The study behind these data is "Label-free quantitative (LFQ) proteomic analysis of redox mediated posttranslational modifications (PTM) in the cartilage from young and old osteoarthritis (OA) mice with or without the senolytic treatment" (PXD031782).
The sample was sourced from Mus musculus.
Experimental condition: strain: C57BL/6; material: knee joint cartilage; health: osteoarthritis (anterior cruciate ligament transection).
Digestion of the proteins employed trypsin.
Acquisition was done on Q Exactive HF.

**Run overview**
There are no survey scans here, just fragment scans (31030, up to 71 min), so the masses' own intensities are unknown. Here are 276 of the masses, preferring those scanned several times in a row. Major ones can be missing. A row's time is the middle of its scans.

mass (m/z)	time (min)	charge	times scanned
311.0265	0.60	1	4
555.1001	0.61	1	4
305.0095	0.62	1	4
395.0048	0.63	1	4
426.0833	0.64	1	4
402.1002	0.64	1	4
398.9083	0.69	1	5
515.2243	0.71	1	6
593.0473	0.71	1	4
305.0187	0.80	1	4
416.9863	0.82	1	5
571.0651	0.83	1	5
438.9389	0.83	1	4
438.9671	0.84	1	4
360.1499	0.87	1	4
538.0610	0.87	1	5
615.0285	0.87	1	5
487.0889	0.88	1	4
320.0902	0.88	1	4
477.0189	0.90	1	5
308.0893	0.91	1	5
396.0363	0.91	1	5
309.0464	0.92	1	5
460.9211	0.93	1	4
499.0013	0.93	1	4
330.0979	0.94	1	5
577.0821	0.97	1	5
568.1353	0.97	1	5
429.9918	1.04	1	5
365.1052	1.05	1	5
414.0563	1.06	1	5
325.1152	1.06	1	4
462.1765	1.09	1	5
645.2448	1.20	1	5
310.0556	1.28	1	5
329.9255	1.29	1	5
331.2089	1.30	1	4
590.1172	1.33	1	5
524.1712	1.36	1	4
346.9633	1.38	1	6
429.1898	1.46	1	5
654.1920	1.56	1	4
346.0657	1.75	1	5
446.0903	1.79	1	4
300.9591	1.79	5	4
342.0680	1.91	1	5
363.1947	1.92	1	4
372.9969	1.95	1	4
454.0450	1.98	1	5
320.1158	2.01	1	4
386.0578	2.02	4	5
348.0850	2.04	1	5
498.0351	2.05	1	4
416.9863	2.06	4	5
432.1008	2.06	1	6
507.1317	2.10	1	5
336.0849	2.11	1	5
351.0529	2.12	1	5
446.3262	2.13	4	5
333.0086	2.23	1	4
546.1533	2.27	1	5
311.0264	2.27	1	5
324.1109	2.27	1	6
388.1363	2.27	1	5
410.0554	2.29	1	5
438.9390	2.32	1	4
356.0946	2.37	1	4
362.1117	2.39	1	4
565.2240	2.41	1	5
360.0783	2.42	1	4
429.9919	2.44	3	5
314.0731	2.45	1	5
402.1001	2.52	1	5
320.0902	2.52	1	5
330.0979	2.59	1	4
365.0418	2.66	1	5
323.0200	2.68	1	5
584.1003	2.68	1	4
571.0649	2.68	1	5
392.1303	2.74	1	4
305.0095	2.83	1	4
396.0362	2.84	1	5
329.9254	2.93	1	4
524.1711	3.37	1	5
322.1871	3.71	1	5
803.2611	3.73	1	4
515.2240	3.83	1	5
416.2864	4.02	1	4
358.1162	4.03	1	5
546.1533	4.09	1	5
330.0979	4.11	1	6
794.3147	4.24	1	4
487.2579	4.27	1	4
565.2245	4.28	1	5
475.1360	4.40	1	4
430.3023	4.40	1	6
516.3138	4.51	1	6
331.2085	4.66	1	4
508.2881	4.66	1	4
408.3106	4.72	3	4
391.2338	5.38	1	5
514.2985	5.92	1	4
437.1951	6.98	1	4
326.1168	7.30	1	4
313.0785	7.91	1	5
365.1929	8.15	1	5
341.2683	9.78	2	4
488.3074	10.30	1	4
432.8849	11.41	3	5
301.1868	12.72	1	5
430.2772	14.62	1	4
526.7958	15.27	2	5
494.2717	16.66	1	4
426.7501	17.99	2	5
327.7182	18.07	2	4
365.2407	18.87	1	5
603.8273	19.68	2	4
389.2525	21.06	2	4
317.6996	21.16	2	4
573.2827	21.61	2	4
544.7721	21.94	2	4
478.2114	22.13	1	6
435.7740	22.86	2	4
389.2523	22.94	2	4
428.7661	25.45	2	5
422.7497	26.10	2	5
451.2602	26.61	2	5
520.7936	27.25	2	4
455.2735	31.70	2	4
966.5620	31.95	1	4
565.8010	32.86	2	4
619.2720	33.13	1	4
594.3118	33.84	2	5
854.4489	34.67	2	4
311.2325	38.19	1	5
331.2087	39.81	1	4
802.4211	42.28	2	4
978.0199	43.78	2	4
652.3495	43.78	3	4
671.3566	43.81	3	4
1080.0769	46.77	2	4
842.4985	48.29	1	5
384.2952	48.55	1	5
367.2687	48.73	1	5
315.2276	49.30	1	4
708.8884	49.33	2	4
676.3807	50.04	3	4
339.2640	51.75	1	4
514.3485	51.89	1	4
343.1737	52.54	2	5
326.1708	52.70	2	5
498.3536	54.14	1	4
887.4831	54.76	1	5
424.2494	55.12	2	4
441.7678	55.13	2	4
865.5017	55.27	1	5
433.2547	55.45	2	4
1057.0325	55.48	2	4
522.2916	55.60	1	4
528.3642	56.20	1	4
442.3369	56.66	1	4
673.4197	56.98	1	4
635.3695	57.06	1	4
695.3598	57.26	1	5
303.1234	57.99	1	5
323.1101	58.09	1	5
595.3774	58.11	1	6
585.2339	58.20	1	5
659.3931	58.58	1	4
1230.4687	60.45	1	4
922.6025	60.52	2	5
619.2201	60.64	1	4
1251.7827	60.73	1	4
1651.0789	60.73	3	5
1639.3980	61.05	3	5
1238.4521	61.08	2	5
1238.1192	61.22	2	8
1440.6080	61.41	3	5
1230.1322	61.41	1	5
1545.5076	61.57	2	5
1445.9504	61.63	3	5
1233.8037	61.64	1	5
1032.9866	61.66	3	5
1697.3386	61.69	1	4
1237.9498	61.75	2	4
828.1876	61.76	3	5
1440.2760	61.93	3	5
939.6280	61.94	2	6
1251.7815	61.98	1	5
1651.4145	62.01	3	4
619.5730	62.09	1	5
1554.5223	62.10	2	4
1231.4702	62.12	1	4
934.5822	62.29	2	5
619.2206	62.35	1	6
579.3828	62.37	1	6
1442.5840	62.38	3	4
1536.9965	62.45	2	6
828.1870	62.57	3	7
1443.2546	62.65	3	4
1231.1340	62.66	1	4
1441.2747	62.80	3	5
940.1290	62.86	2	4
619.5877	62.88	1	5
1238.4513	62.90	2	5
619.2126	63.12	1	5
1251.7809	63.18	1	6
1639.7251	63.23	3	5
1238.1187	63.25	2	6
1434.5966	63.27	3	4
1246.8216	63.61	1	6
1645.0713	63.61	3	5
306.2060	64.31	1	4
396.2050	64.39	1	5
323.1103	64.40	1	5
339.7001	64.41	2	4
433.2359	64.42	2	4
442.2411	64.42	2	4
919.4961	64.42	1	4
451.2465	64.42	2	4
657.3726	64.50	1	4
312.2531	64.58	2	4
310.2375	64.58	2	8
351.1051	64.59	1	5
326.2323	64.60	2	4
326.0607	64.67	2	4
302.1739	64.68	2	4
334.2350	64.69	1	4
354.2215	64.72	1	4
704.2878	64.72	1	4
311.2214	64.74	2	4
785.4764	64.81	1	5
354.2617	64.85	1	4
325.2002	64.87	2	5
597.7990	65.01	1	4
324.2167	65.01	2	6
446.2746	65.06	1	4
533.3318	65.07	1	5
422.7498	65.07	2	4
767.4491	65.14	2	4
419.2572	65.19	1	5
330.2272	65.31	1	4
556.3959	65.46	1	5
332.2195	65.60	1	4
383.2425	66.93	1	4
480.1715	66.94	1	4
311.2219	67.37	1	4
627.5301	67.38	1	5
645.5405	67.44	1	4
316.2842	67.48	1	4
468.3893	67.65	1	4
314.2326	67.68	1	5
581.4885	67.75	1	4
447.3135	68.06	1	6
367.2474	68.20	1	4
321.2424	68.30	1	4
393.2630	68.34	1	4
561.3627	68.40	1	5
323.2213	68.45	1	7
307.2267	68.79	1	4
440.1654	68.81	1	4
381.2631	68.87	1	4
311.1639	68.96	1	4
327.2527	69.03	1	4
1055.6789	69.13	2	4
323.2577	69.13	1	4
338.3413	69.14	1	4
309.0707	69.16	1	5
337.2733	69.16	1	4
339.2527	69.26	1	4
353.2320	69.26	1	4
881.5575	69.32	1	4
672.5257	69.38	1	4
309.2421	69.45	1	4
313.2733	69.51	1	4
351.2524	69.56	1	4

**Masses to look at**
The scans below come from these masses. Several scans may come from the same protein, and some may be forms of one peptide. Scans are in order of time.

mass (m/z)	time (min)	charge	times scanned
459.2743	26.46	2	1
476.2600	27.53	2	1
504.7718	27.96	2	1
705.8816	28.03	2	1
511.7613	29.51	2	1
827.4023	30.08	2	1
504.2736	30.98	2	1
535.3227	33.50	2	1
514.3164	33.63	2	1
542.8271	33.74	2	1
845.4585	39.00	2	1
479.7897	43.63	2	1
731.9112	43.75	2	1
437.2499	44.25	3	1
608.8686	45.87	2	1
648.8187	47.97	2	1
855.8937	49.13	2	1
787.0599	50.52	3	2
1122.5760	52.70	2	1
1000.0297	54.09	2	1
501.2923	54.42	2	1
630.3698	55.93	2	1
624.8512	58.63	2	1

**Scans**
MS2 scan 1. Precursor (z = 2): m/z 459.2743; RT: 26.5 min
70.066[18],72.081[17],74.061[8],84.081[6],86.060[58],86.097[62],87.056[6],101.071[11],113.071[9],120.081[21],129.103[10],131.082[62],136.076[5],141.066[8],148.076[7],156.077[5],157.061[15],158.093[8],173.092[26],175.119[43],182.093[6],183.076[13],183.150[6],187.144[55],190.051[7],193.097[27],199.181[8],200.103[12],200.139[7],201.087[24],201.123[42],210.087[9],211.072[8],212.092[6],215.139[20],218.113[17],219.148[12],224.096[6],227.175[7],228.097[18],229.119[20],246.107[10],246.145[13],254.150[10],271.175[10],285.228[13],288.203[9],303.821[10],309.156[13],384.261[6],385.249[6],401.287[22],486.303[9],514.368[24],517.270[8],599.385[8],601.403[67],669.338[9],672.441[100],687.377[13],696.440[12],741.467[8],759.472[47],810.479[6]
Top candidate: (cam)-TSASIILR, fairly high
Protein: T-complex protein 1 subunit alpha (Tcp1, P11983)
Marked peaks: 175.119 -> y1; 288.203 -> y2; 401.287 -> y3; 514.368 -> y4; 601.403 -> y5; 672.441 -> y6; 759.472 -> y7; 246.107 -> b2; 158.093 -> y1-NH3; 271.175 -> y2-NH3; 384.261 -> y3-NH3; 741.467 -> y7-H2O; 228.097 -> b2-H2O; 131.082 -> a1; 218.113 -> a2; 199.181 -> II-CO internal; 201.123 -> SI internal; 227.175 -> II internal; 74.061 -> imm(T); 86.097 -> imm(L/I)

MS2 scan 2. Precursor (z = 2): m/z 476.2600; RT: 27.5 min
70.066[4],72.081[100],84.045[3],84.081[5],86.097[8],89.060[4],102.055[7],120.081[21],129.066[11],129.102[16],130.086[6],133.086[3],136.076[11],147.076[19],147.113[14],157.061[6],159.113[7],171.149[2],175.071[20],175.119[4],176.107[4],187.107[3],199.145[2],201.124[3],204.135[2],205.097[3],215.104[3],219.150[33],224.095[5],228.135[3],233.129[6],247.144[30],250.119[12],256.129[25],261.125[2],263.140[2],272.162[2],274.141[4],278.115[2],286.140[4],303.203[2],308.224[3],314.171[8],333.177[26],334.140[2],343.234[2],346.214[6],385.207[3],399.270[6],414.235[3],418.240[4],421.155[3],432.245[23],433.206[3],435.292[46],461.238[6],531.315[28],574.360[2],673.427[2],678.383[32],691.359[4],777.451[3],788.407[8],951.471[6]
Top candidate: SSVFVVDAK, high
Protein: Myosin-4 (Myh4, Q5SX39) (or a close relative)
Marked peaks: 147.113 -> y1; 333.177 -> y3; 432.245 -> y4; 531.315 -> y5; 678.383 -> y6; 777.451 -> y7; 175.071 -> b2; 274.141 -> b3; 129.102 -> y1-H2O; 130.086 -> y1-NH3; 201.124 -> y2-NH3; 414.235 -> y4-H2O; 157.061 -> b2-H2O; 256.129 -> b3-H2O; 147.076 -> a2; 159.113 -> SV-CO internal; 171.149 -> VV-CO internal; 187.107 -> SV internal; 199.145 -> VV internal; 215.104 -> VD internal; 219.150 -> VF-CO internal; 247.144 -> VF internal; 286.140 -> VDA internal; 314.171 -> VVD internal; 346.214 -> VFV internal; 385.207 -> VVDA internal; 461.238 -> FVVD internal; 72.081 -> imm(V); 84.081 -> imm(K-NH3); 120.081 -> imm(F)

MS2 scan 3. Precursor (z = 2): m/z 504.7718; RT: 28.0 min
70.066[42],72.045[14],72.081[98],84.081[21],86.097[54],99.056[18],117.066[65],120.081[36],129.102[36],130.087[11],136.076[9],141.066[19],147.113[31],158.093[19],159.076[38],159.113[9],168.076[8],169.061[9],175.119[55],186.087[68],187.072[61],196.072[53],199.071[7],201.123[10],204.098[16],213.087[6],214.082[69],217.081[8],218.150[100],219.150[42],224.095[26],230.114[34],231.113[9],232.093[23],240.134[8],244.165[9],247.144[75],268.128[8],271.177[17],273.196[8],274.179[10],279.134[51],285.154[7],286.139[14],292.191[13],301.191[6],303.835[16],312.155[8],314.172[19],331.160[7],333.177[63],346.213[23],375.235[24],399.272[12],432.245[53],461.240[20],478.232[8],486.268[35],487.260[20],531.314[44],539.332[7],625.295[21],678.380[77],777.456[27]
Against scan 2, this peptide measures about 57.02 Da heavier. Recurring here: that scan's y1, y3, y4, y5, y6 and y7. Moved by the same mass: scan 2's b2 to 232.093, b3 to 331.160.
Top candidate: (cam)-SSVFVVDAK, medium
Protein: Myosin-4 (Myh4, Q5SX39) (or a close relative), if the peptide is right
Marked peaks: 147.113 -> y1; 218.150 -> y2; 333.177 -> y3; 432.245 -> y4; 531.314 -> y5; 678.380 -> y6; 777.456 -> y7; 232.093 -> b2; 331.160 -> b3; 478.232 -> b4; 129.102 -> y1-H2O; 130.087 -> y1-NH3; 201.123 -> y2-NH3; 214.082 -> b2-H2O; 117.066 -> a1; 204.098 -> a2; 159.076 -> DA-CO internal; 187.072 -> DA internal; 219.150 -> VF-CO internal; 247.144 -> VF internal; 286.139 -> VDA internal; 314.172 -> VVD internal; 346.213 -> VFV internal; 461.240 -> FVVD internal; 72.081 -> imm(V); 84.081 -> imm(K-NH3); 120.081 -> imm(F)

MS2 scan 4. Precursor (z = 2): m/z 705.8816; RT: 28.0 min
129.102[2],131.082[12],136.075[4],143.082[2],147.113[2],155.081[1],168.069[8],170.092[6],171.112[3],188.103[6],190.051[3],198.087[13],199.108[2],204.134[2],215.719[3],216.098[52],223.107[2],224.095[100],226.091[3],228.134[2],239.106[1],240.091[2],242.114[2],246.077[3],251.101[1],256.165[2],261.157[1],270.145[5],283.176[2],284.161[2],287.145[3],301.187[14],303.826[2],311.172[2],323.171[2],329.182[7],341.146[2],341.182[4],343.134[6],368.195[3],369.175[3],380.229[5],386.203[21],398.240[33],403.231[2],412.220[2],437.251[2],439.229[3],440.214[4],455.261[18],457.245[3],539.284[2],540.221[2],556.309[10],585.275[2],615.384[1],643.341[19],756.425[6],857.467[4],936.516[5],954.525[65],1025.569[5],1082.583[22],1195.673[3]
Top candidate: (cam)-TGIGAPTISTGPPGK, low
Protein: Chitinase-like protein 3 (Chil3, O35744), if the peptide is right
Marked peaks: 147.113 -> y1; 204.134 -> y2; 301.187 -> y3; 398.240 -> y4; 455.261 -> y5; 556.309 -> y6; 643.341 -> y7; 756.425 -> y8; 857.467 -> y9; 954.525 -> y10; 1025.569 -> y11; 1082.583 -> y12; 1195.673 -> y13; 216.098 -> b2; 329.182 -> b3; 386.203 -> b4; 457.245 -> b5; 129.102 -> y1-H2O; 283.176 -> y3-H2O; 284.161 -> y3-NH3; 380.229 -> y4-H2O; 539.284 -> y6-NH3; 936.516 -> y10-H2O; 198.087 -> b2-H2O; 311.172 -> b3-H2O; 368.195 -> b4-H2O; 439.229 -> b5-H2O; 131.082 -> a1; 188.103 -> a2; 155.081 -> GP internal; 171.112 -> GI internal; 199.108 -> PT internal; 228.134 -> GIG internal; 270.145 -> APT internal

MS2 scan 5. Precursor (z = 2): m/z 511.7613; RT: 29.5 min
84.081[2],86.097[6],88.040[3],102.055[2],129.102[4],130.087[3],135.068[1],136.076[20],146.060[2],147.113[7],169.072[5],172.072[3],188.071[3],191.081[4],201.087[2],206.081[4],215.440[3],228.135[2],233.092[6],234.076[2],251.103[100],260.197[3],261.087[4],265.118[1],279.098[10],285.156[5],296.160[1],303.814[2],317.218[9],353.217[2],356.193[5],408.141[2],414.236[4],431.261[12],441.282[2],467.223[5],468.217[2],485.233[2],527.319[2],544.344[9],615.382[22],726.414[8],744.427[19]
Top candidate: DYEALNGLK, high
Protein: Chitinase-like protein 3 (Chil3, O35744) (or a close relative)
Marked peaks: 147.113 -> y1; 260.197 -> y2; 317.218 -> y3; 431.261 -> y4; 544.344 -> y5; 615.382 -> y6; 744.427 -> y7; 279.098 -> b2; 408.141 -> b3; 129.102 -> y1-H2O; 130.087 -> y1-NH3; 414.236 -> y4-NH3; 527.319 -> y5-NH3; 726.414 -> y7-H2O; 261.087 -> b2-H2O; 88.040 -> a1; 251.103 -> a2; 172.072 -> NG internal; 201.087 -> EA internal; 228.135 -> LN internal; 285.156 -> LNG internal; 356.193 -> ALNG internal; 84.081 -> imm(K-NH3); 86.097 -> imm(L/I); 102.055 -> imm(E); 136.076 -> imm(Y)

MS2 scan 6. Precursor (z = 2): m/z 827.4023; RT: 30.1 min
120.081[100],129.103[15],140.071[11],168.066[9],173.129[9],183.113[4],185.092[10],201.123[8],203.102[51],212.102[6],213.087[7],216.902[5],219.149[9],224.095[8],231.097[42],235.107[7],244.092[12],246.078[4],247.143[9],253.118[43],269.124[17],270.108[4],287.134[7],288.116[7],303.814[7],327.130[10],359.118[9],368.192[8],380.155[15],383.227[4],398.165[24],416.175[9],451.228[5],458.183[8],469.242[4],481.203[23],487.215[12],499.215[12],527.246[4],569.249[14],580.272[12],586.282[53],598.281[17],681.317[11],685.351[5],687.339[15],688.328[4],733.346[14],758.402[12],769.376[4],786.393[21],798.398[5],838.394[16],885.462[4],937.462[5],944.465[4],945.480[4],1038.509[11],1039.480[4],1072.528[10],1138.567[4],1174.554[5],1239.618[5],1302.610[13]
Top candidate: TEGGATVTVKDDQVFS, high
Protein: Myosin-4 (Myh4, Q5SX39)
Marked peaks: 253.118 -> y2; 838.394 -> y7; 937.462 -> y8; 469.242 -> y8++; 1038.509 -> y9; 231.097 -> b2; 288.116 -> b3; 416.175 -> b5; 1174.554 -> b12; 1302.610 -> b13; 235.107 -> y2-H2O; 213.087 -> b2-H2O; 270.108 -> b3-H2O; 327.130 -> b4-H2O; 398.165 -> b5-H2O; 499.215 -> b6-H2O; 598.281 -> b7-H2O; 798.398 -> b9-H2O; 203.102 -> a2; 173.129 -> TV-CO internal; 183.113 -> TV-H2O internal; 201.123 -> TV internal; 219.149 -> VF-CO internal; 244.092 -> DQ internal; 247.143 -> VF internal; 287.134 -> GGAT internal; 359.118 -> DDQ internal; 487.215 -> KDDQ internal; 120.081 -> imm(F)

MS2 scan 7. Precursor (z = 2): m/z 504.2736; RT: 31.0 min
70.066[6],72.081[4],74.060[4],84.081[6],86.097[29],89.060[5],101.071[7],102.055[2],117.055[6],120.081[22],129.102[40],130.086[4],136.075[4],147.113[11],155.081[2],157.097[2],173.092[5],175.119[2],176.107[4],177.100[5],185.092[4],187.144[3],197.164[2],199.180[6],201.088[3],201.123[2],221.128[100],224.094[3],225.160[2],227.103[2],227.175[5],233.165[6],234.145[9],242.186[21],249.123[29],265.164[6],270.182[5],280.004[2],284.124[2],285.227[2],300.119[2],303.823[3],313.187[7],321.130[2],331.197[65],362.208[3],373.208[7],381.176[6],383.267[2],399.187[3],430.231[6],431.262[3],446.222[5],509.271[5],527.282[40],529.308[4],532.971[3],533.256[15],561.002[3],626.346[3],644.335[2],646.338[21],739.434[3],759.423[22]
Top candidate: TFILSDPSK, high
Protein: Chitinase-like protein 3 (Chil3, O35744) (or a close relative)
Marked peaks: 147.113 -> y1; 234.145 -> y2; 331.197 -> y3; 446.222 -> y4; 533.256 -> y5; 646.338 -> y6; 759.423 -> y7; 249.123 -> b2; 362.208 -> b3; 129.102 -> y1-H2O; 130.086 -> y1-NH3; 313.187 -> y3-H2O; 74.060 -> a1; 221.128 -> a2; 157.097 -> PS-CO internal; 185.092 -> PS internal; 199.180 -> IL-CO internal; 201.123 -> LS internal; 227.175 -> IL internal; 300.119 -> SDP internal; 70.066 -> imm(P); 84.081 -> imm(K-NH3); 86.097 -> imm(L/I); 120.081 -> imm(F)

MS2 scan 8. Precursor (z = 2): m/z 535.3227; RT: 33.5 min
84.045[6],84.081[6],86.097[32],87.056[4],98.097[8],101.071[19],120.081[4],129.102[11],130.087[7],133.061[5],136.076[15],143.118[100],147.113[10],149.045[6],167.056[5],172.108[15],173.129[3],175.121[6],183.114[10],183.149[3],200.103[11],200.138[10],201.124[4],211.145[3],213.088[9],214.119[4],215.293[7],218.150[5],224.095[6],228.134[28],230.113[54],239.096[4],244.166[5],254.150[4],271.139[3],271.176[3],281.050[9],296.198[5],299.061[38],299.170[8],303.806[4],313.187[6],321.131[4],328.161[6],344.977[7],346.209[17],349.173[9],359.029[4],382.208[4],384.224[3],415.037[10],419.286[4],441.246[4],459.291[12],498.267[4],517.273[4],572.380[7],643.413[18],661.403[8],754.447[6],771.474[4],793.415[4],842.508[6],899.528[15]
Top candidate: (cam)-LGAQALLGAAK, fairly high
Protein: Pyrroline-5-carboxylate reductase 2 (Pycr2, Q922Q4) (or a close relative)
Marked peaks: 147.113 -> y1; 218.150 -> y2; 346.209 -> y4; 459.291 -> y5; 572.380 -> y6; 643.413 -> y7; 771.474 -> y8; 842.508 -> y9; 899.528 -> y10; 228.134 -> b2; 299.170 -> b3; 498.267 -> b5; 129.102 -> y1-H2O; 130.087 -> y1-NH3; 201.124 -> y2-NH3; 754.447 -> y8-NH3; 143.118 -> a1; 200.138 -> a2; 271.176 -> a3; 172.108 -> AQ-CO internal; 200.103 -> AQ internal; 271.139 -> AQA internal; 313.187 -> QAL internal; 328.161 -> GAQA internal; 384.224 -> AQAL internal; 84.045 -> imm(Q-NH3); 84.081 -> imm(K-NH3); 86.097 -> imm(L/I); 101.071 -> imm(Q)

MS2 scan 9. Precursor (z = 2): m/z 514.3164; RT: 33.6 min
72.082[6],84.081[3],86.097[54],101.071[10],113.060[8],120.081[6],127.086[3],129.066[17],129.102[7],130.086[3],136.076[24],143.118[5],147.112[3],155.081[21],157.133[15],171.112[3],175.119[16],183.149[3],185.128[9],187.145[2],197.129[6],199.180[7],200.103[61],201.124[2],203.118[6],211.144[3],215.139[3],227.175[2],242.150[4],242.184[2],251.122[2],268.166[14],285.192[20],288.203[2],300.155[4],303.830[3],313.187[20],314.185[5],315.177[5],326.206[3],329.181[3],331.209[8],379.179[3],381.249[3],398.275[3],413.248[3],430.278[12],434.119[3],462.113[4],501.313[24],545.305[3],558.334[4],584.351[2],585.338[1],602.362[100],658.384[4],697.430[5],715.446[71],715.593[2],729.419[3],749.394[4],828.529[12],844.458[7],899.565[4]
Top candidate: GAALITAVGVR, high
Protein: Hexokinase-1 (Hk1, P17710)
Marked peaks: 175.119 -> y1; 331.209 -> y3; 430.278 -> y4; 501.313 -> y5; 602.362 -> y6; 715.446 -> y7; 828.529 -> y8; 899.565 -> y9; 129.066 -> b2; 200.103 -> b3; 313.187 -> b4; 697.430 -> b8; 314.185 -> y3-NH3; 413.248 -> y4-NH3; 584.351 -> y6-H2O; 585.338 -> y6-NH3; 101.071 -> a2; 285.192 -> a4; 143.118 -> AV-CO internal; 157.133 -> AL-CO internal; 171.112 -> AV internal; 185.128 -> AL internal; 187.145 -> IT-CO internal; 197.129 -> IT-H2O internal; 199.180 -> LI-CO internal; 215.139 -> IT internal; 227.175 -> LI internal; 329.181 -> TAVG internal; 72.082 -> imm(V); 86.097 -> imm(L/I)

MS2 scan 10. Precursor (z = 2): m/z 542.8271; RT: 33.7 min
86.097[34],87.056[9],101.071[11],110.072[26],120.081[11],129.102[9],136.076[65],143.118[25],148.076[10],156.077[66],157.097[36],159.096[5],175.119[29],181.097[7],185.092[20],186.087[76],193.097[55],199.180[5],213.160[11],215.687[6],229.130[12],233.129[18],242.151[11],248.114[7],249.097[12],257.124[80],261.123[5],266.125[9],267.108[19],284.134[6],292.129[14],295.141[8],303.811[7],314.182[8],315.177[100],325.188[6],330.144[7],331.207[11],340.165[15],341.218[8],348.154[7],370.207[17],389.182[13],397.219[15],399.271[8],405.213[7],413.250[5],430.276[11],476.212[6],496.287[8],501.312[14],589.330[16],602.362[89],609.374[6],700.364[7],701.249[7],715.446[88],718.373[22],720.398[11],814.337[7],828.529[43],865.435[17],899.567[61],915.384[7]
Compared with scan 9, this peptide measures about 57.02 Da heavier. Recurring here: scan 9's y1, y3, y4, y5, y6, y7, y8 and y9. Moved by the same mass: scan 9's b2 to 186.087, b3 to 257.124, b4 to 370.207.
Top candidate: (cam)-GAALITAVGVR, medium
Protein: Hexokinase-1 (Hk1, P17710), if the peptide is right
Marked peaks: 175.119 -> y1; 331.207 -> y3; 430.276 -> y4; 501.312 -> y5; 602.362 -> y6; 715.446 -> y7; 828.529 -> y8; 899.567 -> y9; 186.087 -> b2; 257.124 -> b3; 370.207 -> b4; 314.182 -> y3-NH3; 413.250 -> y4-NH3; 87.056 -> a1; 229.130 -> a3; 129.102 -> VG-CO internal; 157.097 -> VG internal; 86.097 -> imm(L/I)

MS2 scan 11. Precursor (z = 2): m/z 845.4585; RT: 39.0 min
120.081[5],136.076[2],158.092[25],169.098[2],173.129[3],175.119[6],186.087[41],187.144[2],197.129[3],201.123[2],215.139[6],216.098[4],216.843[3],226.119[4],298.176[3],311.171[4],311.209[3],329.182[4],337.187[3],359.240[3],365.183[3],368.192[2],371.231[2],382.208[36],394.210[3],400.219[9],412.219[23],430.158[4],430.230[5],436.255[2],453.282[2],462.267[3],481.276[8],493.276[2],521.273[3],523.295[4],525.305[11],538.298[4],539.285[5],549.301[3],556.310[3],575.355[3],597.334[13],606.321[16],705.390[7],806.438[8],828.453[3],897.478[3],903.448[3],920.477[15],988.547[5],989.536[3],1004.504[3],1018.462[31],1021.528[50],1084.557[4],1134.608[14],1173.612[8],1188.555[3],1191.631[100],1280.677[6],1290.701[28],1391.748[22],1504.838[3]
Top candidate: (cam)-GALTVGITNTVGSSISR, medium
Protein: Glutamine--fructose-6-phosphate aminotransferase [isomerizing] 1 (Gfpt1, P47856) (or a close relative), if the peptide is right
Marked peaks: 175.119 -> y1; 462.267 -> y4; 549.301 -> y5; 606.321 -> y6; 705.390 -> y7; 806.438 -> y8; 920.477 -> y9; 1021.528 -> y10; 1134.608 -> y11; 1191.631 -> y12; 1290.701 -> y13; 1391.748 -> y14; 1504.838 -> y15; 186.087 -> b2; 400.219 -> b4; 556.310 -> b6; 903.448 -> y9-NH3; 1004.504 -> y10-NH3; 1173.612 -> y12-H2O; 382.208 -> b4-H2O; 481.276 -> b5-H2O; 538.298 -> b6-H2O; 158.092 -> a2; 173.129 -> TV-CO internal; 187.144 -> LT-CO internal; 197.129 -> LT-H2O internal; 201.123 -> TV internal; 215.139 -> LT internal; 216.098 -> TN internal; 311.171 -> ITN-H2O internal; 329.182 -> ITN internal; 371.231 -> LTVG internal; 430.230 -> ITNT internal

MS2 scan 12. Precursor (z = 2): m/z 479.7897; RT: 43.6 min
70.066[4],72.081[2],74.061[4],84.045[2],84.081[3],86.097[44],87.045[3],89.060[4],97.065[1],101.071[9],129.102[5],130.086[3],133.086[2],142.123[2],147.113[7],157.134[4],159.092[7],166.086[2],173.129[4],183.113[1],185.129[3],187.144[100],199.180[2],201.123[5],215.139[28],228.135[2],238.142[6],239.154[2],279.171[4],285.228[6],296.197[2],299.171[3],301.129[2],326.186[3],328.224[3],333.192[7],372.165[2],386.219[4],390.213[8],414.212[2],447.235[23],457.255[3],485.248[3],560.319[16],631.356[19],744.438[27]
Top candidate: TLLAIGGWK, high
Protein: Chitinase-like protein 3 (Chil3, O35744) (or a close relative)
Marked peaks: 147.113 -> y1; 333.192 -> y2; 390.213 -> y3; 447.235 -> y4; 560.319 -> y5; 631.356 -> y6; 744.438 -> y7; 215.139 -> b2; 328.224 -> b3; 129.102 -> y1-H2O; 130.086 -> y1-NH3; 74.061 -> a1; 187.144 -> a2; 157.134 -> LA-CO internal; 185.129 -> LA internal; 228.135 -> IGG internal; 299.171 -> AIGG internal; 301.129 -> GGW internal; 414.212 -> IGGW internal; 84.081 -> imm(K-NH3); 86.097 -> imm(L/I); 159.092 -> imm(W)

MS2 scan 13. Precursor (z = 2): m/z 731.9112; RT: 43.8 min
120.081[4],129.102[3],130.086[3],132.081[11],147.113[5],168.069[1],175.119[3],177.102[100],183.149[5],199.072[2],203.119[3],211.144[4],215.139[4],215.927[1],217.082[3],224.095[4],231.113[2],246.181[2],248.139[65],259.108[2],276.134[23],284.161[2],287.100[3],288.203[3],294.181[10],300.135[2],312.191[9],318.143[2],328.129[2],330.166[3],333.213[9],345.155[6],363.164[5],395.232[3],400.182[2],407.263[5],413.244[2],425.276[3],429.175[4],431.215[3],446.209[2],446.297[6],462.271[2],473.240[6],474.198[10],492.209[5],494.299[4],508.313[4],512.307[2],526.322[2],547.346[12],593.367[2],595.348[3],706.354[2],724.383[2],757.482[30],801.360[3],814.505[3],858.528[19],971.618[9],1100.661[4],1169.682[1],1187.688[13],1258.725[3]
Top candidate: (cam)-FASEITPITISVK, fairly high
Protein: Acetyl-CoA acetyltransferase, mitochondrial (Acat1, Q8QZT1)
Marked peaks: 147.113 -> y1; 246.181 -> y2; 333.213 -> y3; 446.297 -> y4; 547.346 -> y5; 757.482 -> y7; 858.528 -> y8; 971.618 -> y9; 1100.661 -> y10; 1187.688 -> y11; 1258.725 -> y12; 276.134 -> b2; 363.164 -> b3; 492.209 -> b4; 129.102 -> y1-H2O; 130.086 -> y1-NH3; 1169.682 -> y11-H2O; 345.155 -> b3-H2O; 474.198 -> b4-H2O; 177.102 -> a1; 248.139 -> a2; 183.149 -> PI-CO internal; 199.072 -> SE-H2O internal; 211.144 -> PI internal; 215.139 -> IT internal; 217.082 -> SE internal; 294.181 -> ITP-H2O internal; 312.191 -> ITP internal; 330.166 -> SEI internal; 425.276 -> ITPI internal; 431.215 -> SEIT internal; 512.307 -> PITIS internal; 120.081 -> imm(F)

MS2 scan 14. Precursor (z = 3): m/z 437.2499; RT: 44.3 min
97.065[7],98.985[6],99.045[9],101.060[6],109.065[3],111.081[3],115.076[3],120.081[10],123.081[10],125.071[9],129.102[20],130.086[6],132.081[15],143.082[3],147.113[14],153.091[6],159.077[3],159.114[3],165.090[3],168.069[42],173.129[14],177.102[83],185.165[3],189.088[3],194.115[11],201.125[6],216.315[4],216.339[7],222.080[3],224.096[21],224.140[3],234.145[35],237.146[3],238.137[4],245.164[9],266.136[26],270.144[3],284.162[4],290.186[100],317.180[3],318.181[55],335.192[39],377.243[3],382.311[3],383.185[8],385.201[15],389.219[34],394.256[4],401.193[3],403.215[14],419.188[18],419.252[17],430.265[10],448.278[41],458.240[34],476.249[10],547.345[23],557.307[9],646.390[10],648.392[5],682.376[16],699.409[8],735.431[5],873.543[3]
Top candidate: (cam)-FLASVSTVLTSK, very low; or (cam)-FIASVSTVLTSK, very low
These differ only by I and L, which have the same mass.
Protein: Hemoglobin subunit alpha (Hba, P01942) (or a close relative), if the peptide is right
Marked peaks under the best match: 147.113 -> y1; 234.145 -> y2; 335.192 -> y3; 448.278 -> y4; 547.345 -> y5; 648.392 -> y6; 735.431 -> y7; 318.181 -> b2; 389.219 -> b3; 476.249 -> b4; 129.102 -> y1-H2O; 130.086 -> y1-NH3; 317.180 -> y3-H2O; 430.265 -> y4-H2O; 458.240 -> b4-H2O; 557.307 -> b5-H2O; 177.102 -> a1; 290.186 -> a2; 159.077 -> AS internal; 173.129 -> TV-CO internal; 189.088 -> ST internal; 201.125 -> TV internal; 120.081 -> imm(F)

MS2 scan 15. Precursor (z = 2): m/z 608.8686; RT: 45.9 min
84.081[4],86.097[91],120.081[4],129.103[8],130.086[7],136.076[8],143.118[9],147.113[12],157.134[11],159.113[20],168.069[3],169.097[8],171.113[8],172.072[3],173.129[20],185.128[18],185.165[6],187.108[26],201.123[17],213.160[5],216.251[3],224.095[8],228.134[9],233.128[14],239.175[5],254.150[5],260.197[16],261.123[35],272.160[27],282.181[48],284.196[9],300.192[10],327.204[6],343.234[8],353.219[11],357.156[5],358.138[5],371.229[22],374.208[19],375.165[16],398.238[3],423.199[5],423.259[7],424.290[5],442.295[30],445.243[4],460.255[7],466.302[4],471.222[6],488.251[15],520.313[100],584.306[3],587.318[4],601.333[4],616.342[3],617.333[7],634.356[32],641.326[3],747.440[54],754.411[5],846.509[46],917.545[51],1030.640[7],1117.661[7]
Top candidate: VSLAVLNPYIK, high
Protein: ATP synthase peripheral stalk subunit OSCP, mitochondrial (Atp5po, Q9DB20)
Marked peaks: 147.113 -> y1; 260.197 -> y2; 423.259 -> y3; 520.313 -> y4; 634.356 -> y5; 747.440 -> y6; 846.509 -> y7; 917.545 -> y8; 1117.661 -> y10; 187.108 -> b2; 300.192 -> b3; 371.229 -> b4; 129.103 -> y1-H2O; 130.086 -> y1-NH3; 617.333 -> y5-NH3; 169.097 -> b2-H2O; 282.181 -> b3-H2O; 353.219 -> b4-H2O; 159.113 -> a2; 343.234 -> a4; 143.118 -> AV-CO internal; 157.134 -> LA-CO internal; 171.113 -> AV internal; 173.129 -> SL-CO internal; 185.128 -> LA internal; 185.165 -> VL-CO internal; 201.123 -> SL internal; 213.160 -> VL internal; 228.134 -> LN internal; 233.128 -> PY-CO internal; 254.150 -> SLA-H2O internal; 261.123 -> PY internal; 272.160 -> SLA internal; 284.196 -> LAV internal; 327.204 -> VLN internal; 374.208 -> PYI internal; 375.165 -> NPY internal; 398.238 -> AVLN internal; 488.251 -> LNPY internal; 84.081 -> imm(K-NH3); 86.097 -> imm(L/I); 136.076 -> imm(Y)

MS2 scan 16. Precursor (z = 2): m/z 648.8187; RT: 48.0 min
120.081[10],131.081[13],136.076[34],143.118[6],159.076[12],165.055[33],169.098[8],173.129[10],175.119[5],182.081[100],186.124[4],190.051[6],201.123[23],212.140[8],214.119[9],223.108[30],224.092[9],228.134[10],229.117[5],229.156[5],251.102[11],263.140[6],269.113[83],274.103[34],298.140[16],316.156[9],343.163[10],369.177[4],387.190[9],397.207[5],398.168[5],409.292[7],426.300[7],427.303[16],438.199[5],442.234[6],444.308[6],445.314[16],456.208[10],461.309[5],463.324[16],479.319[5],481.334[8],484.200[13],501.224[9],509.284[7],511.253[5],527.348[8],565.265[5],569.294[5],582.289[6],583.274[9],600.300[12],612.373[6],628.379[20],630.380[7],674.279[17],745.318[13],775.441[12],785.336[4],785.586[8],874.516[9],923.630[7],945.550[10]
Top candidate: SADLNVDSIISY, high
Protein: Chitinase-like protein 3 (Chil3, O35744)
Marked peaks: 182.081 -> y1; 269.113 -> y2; 159.076 -> b2; 274.103 -> b3; 387.190 -> b4; 600.300 -> b6; 251.102 -> y2-H2O; 369.177 -> b4-H2O; 484.200 -> b5-NH3; 582.289 -> b6-H2O; 583.274 -> b6-NH3; 785.336 -> b8-NH3; 131.081 -> a2; 173.129 -> SI-CO internal; 186.124 -> NV-CO internal; 201.123 -> SI internal; 214.119 -> NV internal; 228.134 -> LN internal; 229.117 -> DL internal; 343.163 -> DLN internal; 136.076 -> imm(Y)

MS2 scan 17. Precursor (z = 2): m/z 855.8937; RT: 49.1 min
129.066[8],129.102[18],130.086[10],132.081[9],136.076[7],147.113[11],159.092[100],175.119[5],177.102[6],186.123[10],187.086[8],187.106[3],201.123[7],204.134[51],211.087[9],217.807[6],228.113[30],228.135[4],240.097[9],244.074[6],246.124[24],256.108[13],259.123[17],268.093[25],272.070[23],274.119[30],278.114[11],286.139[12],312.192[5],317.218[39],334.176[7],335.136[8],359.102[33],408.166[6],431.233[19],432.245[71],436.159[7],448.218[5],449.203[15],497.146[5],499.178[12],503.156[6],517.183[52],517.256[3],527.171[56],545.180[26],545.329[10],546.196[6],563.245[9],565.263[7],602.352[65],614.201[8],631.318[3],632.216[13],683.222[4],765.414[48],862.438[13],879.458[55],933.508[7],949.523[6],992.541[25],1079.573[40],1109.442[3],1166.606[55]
Top candidate: (pyro)-QC(cam)SWSSLNYGIDLGK, high
Protein: Collagen triple helix repeat-containing protein 1 (Cthrc1, Q9D1D6)
Marked peaks: 147.113 -> y1; 204.134 -> y2; 317.218 -> y3; 432.245 -> y4; 545.329 -> y5; 602.352 -> y6; 765.414 -> y7; 879.458 -> y8; 992.541 -> y9; 1079.573 -> y10; 1166.606 -> y11; 272.070 -> b2; 359.102 -> b3; 545.180 -> b4; 632.216 -> b5; 1109.442 -> b9; 129.102 -> y1-H2O; 130.086 -> y1-NH3; 186.123 -> y2-H2O; 187.106 -> y2-NH3; 862.438 -> y8-NH3; 527.171 -> b4-H2O; 614.201 -> b5-H2O; 244.074 -> a2; 517.183 -> a4; 201.123 -> SL internal; 228.135 -> LN internal; 246.124 -> SW-CO internal; 256.108 -> SW-H2O internal; 274.119 -> SW internal; 278.114 -> NY internal; 286.139 -> GID internal; 334.176 -> YGI internal; 335.136 -> NYG internal; 448.218 -> LNYG internal; 449.203 -> YGID internal; 136.076 -> imm(Y); 159.092 -> imm(W)

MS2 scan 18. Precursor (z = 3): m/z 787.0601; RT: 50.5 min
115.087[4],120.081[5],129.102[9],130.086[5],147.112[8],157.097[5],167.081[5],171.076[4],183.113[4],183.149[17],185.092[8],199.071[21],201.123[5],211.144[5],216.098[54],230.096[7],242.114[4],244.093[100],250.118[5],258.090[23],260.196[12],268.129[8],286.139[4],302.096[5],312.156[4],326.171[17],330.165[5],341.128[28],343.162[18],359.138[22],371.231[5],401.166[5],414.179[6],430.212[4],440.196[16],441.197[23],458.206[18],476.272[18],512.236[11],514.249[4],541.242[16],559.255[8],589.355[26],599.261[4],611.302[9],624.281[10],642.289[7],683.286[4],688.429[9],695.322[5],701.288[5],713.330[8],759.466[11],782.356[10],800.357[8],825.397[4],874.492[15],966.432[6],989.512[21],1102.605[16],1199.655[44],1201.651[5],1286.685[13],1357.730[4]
Top candidate: (cam)-GEVPC(cam)TVTTASPLDDAVLSELK, medium
Protein: ATP synthase peripheral stalk subunit OSCP, mitochondrial (Atp5po, Q9DB20), if the peptide is right
Marked peaks: 147.112 -> y1; 260.196 -> y2; 476.272 -> y4; 589.355 -> y5; 688.429 -> y6; 759.466 -> y7; 874.492 -> y8; 989.512 -> y9; 1102.605 -> y10; 1199.655 -> y11; 1286.685 -> y12; 1357.730 -> y13; 244.093 -> b2; 343.162 -> b3; 701.288 -> b6; 800.357 -> b7; 129.102 -> y1-H2O; 130.086 -> y1-NH3; 371.231 -> y3-H2O; 683.286 -> b6-H2O; 782.356 -> b7-H2O; 216.098 -> a2; 157.097 -> SP-CO internal; 167.081 -> SP-H2O internal; 183.113 -> TV-H2O internal; 183.149 -> PL-CO internal; 185.092 -> SP internal; 201.123 -> TV internal; 211.144 -> PL internal; 230.096 -> PC(cam)-CO internal; 258.090 -> PC(cam) internal; 286.139 -> DAV internal; 302.096 -> DDA internal; 312.156 -> LSE-H2O internal; 326.171 -> EVP internal; 330.165 -> LSE internal; 341.128 -> PC(cam)T-H2O internal; 359.138 -> PC(cam)T internal; 401.166 -> DDAV internal; 441.197 -> PLDD internal; 458.206 -> VPC(cam)T internal; 512.236 -> PLDDA internal; 559.255 -> PC(cam)TVT internal; 611.302 -> PLDDAV internal

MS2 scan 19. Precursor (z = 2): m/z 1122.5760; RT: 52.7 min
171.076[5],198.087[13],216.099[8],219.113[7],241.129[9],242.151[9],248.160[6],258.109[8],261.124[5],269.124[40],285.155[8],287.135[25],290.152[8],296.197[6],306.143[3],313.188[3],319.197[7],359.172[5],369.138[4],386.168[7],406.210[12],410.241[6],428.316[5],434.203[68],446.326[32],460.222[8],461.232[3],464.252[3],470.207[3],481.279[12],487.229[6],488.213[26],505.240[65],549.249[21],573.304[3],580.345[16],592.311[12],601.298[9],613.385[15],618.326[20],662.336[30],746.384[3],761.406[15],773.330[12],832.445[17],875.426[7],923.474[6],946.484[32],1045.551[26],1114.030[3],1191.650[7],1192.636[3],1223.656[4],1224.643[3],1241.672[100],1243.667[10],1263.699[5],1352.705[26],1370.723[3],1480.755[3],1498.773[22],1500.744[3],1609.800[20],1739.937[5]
Top candidate: (cam)-ASAFALQEQPVVNAVIDDATK, medium
Protein: Dihydrolipoyllysine-residue succinyltransferase component of 2-oxoglutarate dehydrogenase complex, mitochondrial (Dlst, Q9D2G2), if the peptide is right
Marked peaks: 248.160 -> y2; 319.197 -> y3; 549.249 -> y5; 662.336 -> y6; 761.406 -> y7; 832.445 -> y8; 946.484 -> y9; 1045.551 -> y10; 1241.672 -> y12; 1498.773 -> y14; 216.099 -> b2; 287.135 -> b3; 434.203 -> b4; 505.240 -> b5; 618.326 -> b6; 746.384 -> b7; 875.426 -> b8; 1223.656 -> y12-H2O; 1224.643 -> y12-NH3; 1352.705 -> y13-NH3; 1480.755 -> y14-H2O; 1609.800 -> y15-NH3; 198.087 -> b2-H2O; 269.124 -> b3-H2O; 487.229 -> b5-H2O; 406.210 -> a4; 219.113 -> AF internal; 242.151 -> LQ internal; 258.109 -> QE internal; 285.155 -> VNA internal; 290.152 -> AFA internal; 296.197 -> PVV internal; 306.143 -> SAF internal; 313.188 -> ALQ internal; 386.168 -> QEQ internal; 410.241 -> PVVN internal; 481.279 -> PVVNA internal; 580.345 -> PVVNAV internal

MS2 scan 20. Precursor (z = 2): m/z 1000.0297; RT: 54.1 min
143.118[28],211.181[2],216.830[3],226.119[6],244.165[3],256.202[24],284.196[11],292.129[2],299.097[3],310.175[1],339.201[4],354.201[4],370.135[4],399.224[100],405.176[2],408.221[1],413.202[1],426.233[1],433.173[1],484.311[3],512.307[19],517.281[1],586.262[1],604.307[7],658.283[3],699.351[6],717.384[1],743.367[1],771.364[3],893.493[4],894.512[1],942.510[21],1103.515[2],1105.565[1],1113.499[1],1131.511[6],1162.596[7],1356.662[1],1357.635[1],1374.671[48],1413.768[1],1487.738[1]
Top candidate: (cam)-IIDLIPDGYPQISC(cam)LPK, medium
Protein: Sodium/potassium-transporting ATPase subunit beta-3 (Atp1b3, P97370), if the peptide is right
Marked peaks: 244.165 -> y2; 517.281 -> y4; 604.307 -> y5; 717.384 -> y6; 942.510 -> y8; 1105.565 -> y9; 1162.596 -> y10; 1374.671 -> y12; 1487.738 -> y13; 284.196 -> b2; 399.224 -> b3; 512.307 -> b4; 1356.662 -> y12-H2O; 1357.635 -> y12-NH3; 143.118 -> a1; 256.202 -> a2; 484.311 -> a4; 226.119 -> PQ internal; 339.201 -> PQI internal; 426.233 -> PQIS internal; 433.173 -> PDGY internal; 586.262 -> PQISC(cam) internal; 658.283 -> PDGYPQ internal; 699.351 -> PQISC(cam)L internal

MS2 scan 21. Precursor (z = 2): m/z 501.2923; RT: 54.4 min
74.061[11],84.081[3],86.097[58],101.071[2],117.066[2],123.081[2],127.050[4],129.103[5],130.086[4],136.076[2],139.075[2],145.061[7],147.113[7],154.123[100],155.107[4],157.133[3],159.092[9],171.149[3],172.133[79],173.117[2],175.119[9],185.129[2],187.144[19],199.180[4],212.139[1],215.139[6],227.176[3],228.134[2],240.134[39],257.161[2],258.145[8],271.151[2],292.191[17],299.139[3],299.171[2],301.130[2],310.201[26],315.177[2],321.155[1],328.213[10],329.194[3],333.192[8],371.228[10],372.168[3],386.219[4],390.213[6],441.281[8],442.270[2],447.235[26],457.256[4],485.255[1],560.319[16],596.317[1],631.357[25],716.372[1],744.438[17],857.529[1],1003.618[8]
Relative to scan 12, this peptide measures about 43.01 Da heavier. The peaks in common include scan 12's y1, y2, y3, y4, y5, y6 and y7. Moved by the same mass: that scan's b2 to 258.145, b3 to 371.228.
Top candidate: (carb)-TLLAIGGWK, fairly high
Protein: Chitinase-like protein 3 (Chil3, O35744) (or a close relative)
Marked peaks: 147.113 -> y1; 333.192 -> y2; 390.213 -> y3; 447.235 -> y4; 560.319 -> y5; 631.357 -> y6; 744.438 -> y7; 857.529 -> y8; 145.061 -> b1; 258.145 -> b2; 371.228 -> b3; 442.270 -> b4; 129.103 -> y1-H2O; 130.086 -> y1-NH3; 240.134 -> b2-H2O; 117.066 -> a1; 157.133 -> LA-CO internal; 185.129 -> LA internal; 199.180 -> LL-CO internal; 227.176 -> LL internal; 228.134 -> IGG internal; 299.171 -> AIGG internal; 301.130 -> GGW internal; 74.061 -> imm(T); 84.081 -> imm(K-NH3); 86.097 -> imm(L/I); 159.092 -> imm(W)

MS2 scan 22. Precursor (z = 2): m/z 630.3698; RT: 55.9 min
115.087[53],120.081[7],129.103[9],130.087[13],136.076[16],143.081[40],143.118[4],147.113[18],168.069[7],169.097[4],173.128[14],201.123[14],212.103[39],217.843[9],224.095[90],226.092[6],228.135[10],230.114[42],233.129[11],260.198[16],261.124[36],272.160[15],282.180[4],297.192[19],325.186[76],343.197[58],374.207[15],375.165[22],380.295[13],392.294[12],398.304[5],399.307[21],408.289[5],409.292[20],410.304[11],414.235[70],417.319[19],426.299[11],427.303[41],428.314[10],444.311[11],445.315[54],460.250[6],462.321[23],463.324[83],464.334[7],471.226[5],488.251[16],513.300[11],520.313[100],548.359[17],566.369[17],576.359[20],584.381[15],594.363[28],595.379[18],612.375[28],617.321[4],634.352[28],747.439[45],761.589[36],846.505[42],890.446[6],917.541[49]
Relative to scan 15, this peptide measures about 43.00 Da heavier. Recurring here: scan 15's y1, y2, y4, y5, y6, y7 and y8. Moved by the same mass: that scan's b2 to 230.114, b3 to 343.197, b4 to 414.235.
Top candidate: (carb)-VSLAVLNPYIK, fairly high
Protein: ATP synthase peripheral stalk subunit OSCP, mitochondrial (Atp5po, Q9DB20)
Marked peaks: 147.113 -> y1; 260.198 -> y2; 520.313 -> y4; 634.352 -> y5; 747.439 -> y6; 846.505 -> y7; 917.541 -> y8; 143.081 -> b1; 230.114 -> b2; 343.197 -> b3; 414.235 -> b4; 513.300 -> b5; 129.103 -> y1-H2O; 130.087 -> y1-NH3; 617.321 -> y5-NH3; 212.103 -> b2-H2O; 325.186 -> b3-H2O; 115.087 -> a1; 173.128 -> SL-CO internal; 201.123 -> SL internal; 228.135 -> LN internal; 233.129 -> PY-CO internal; 261.124 -> PY internal; 272.160 -> SLA internal; 374.207 -> PYI internal; 375.165 -> NPY internal; 488.251 -> LNPY internal; 136.076 -> imm(Y)

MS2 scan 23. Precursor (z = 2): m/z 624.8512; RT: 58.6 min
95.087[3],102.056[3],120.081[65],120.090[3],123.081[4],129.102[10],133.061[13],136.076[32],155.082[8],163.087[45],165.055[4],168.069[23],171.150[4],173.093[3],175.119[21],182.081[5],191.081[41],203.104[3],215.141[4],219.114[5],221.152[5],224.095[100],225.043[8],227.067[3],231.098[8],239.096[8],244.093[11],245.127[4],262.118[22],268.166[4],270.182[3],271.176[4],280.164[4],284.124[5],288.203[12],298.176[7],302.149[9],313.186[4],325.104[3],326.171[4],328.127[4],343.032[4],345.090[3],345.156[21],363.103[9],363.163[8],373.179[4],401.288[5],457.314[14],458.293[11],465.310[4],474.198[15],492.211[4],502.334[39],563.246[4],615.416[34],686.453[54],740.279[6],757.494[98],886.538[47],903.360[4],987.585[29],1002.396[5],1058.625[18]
Top candidate: (carb)-FATEAAITILR, fairly high
Protein: T-complex protein 1 subunit alpha (Tcp1, P11983)
Marked peaks: 175.119 -> y1; 288.203 -> y2; 401.288 -> y3; 502.334 -> y4; 615.416 -> y5; 686.453 -> y6; 757.494 -> y7; 886.538 -> y8; 987.585 -> y9; 1058.625 -> y10; 191.081 -> b1; 262.118 -> b2; 363.163 -> b3; 492.211 -> b4; 563.246 -> b5; 271.176 -> y2-NH3; 345.156 -> b3-H2O; 474.198 -> b4-H2O; 163.087 -> a1; 155.082 -> AT-H2O internal; 173.093 -> AT internal; 203.104 -> TE-CO internal; 215.141 -> IT internal; 231.098 -> TE internal; 102.056 -> imm(E); 120.081 -> imm(F)

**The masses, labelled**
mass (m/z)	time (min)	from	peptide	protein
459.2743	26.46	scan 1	(cam)-TSASIILR	Tcp1
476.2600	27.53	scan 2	SSVFVVDAK	Myh4 (or a close relative)
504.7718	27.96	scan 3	(cam)-SSVFVVDAK (uncertain)	Myh4 (or a close relative), if the peptide is right
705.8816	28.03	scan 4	(cam)-TGIGAPTISTGPPGK (uncertain)	Chil3, if the peptide is right
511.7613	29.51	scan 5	DYEALNGLK	Chil3 (or a close relative)
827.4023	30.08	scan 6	TEGGATVTVKDDQVFS	Myh4
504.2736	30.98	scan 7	TFILSDPSK	Chil3 (or a close relative)
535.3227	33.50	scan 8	(cam)-LGAQALLGAAK	Pycr2 (or a close relative)
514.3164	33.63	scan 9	GAALITAVGVR	Hk1
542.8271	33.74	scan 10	(cam)-GAALITAVGVR (uncertain)	Hk1, if the peptide is right
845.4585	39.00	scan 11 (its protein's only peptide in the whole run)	(cam)-GALTVGITNTVGSSISR (uncertain)	Gfpt1 (or a close relative), if the peptide is right (rests on one peptide)
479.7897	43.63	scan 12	TLLAIGGWK	Chil3 (or a close relative)
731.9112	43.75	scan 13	(cam)-FASEITPITISVK	Acat1
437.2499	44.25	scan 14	(cam)-FLASVSTVLTSK (only a guess)	Hba (or a close relative), if the peptide is right
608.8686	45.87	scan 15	VSLAVLNPYIK	Atp5po
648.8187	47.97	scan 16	SADLNVDSIISY	Chil3
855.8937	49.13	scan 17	(pyro)-QC(cam)SWSSLNYGIDLGK	Cthrc1
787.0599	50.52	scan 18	(cam)-GEVPC(cam)TVTTASPLDDAVLSELK (uncertain)	Atp5po, if the peptide is right
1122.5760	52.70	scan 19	(cam)-ASAFALQEQPVVNAVIDDATK (uncertain)	Dlst, if the peptide is right
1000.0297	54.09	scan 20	(cam)-IIDLIPDGYPQISC(cam)LPK (uncertain)	Atp1b3, if the peptide is right
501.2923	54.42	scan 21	(carb)-TLLAIGGWK	Chil3 (or a close relative)
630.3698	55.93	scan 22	(carb)-VSLAVLNPYIK	Atp5po
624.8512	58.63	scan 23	(carb)-FATEAAITILR	Tcp1

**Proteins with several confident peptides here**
- Scans 1 and 23: 2 peptides of T-complex protein 1 subunit alpha (Tcp1, P11983). These scans cover residues 371-378 and 516-526 of its 556 residues.
- Scans 2 and 6: 2 peptides of Myosin-4 (Myh4, Q5SX39). These scans cover residues 36-44 and 64-79 of its 1939 residues. 1 of the peptides could also come from a close relative. Scan 3 may belong here too.
- Scans 5, 7, 12, 16 and 21: 4 peptides of Chitinase-like protein 3 (Chil3, O35744). These scans cover residues 76-84, 92-100, 238-249 and 270-278 of its 398 residues. 3 of the peptides could also come from a close relative. Scan 4 may belong here too.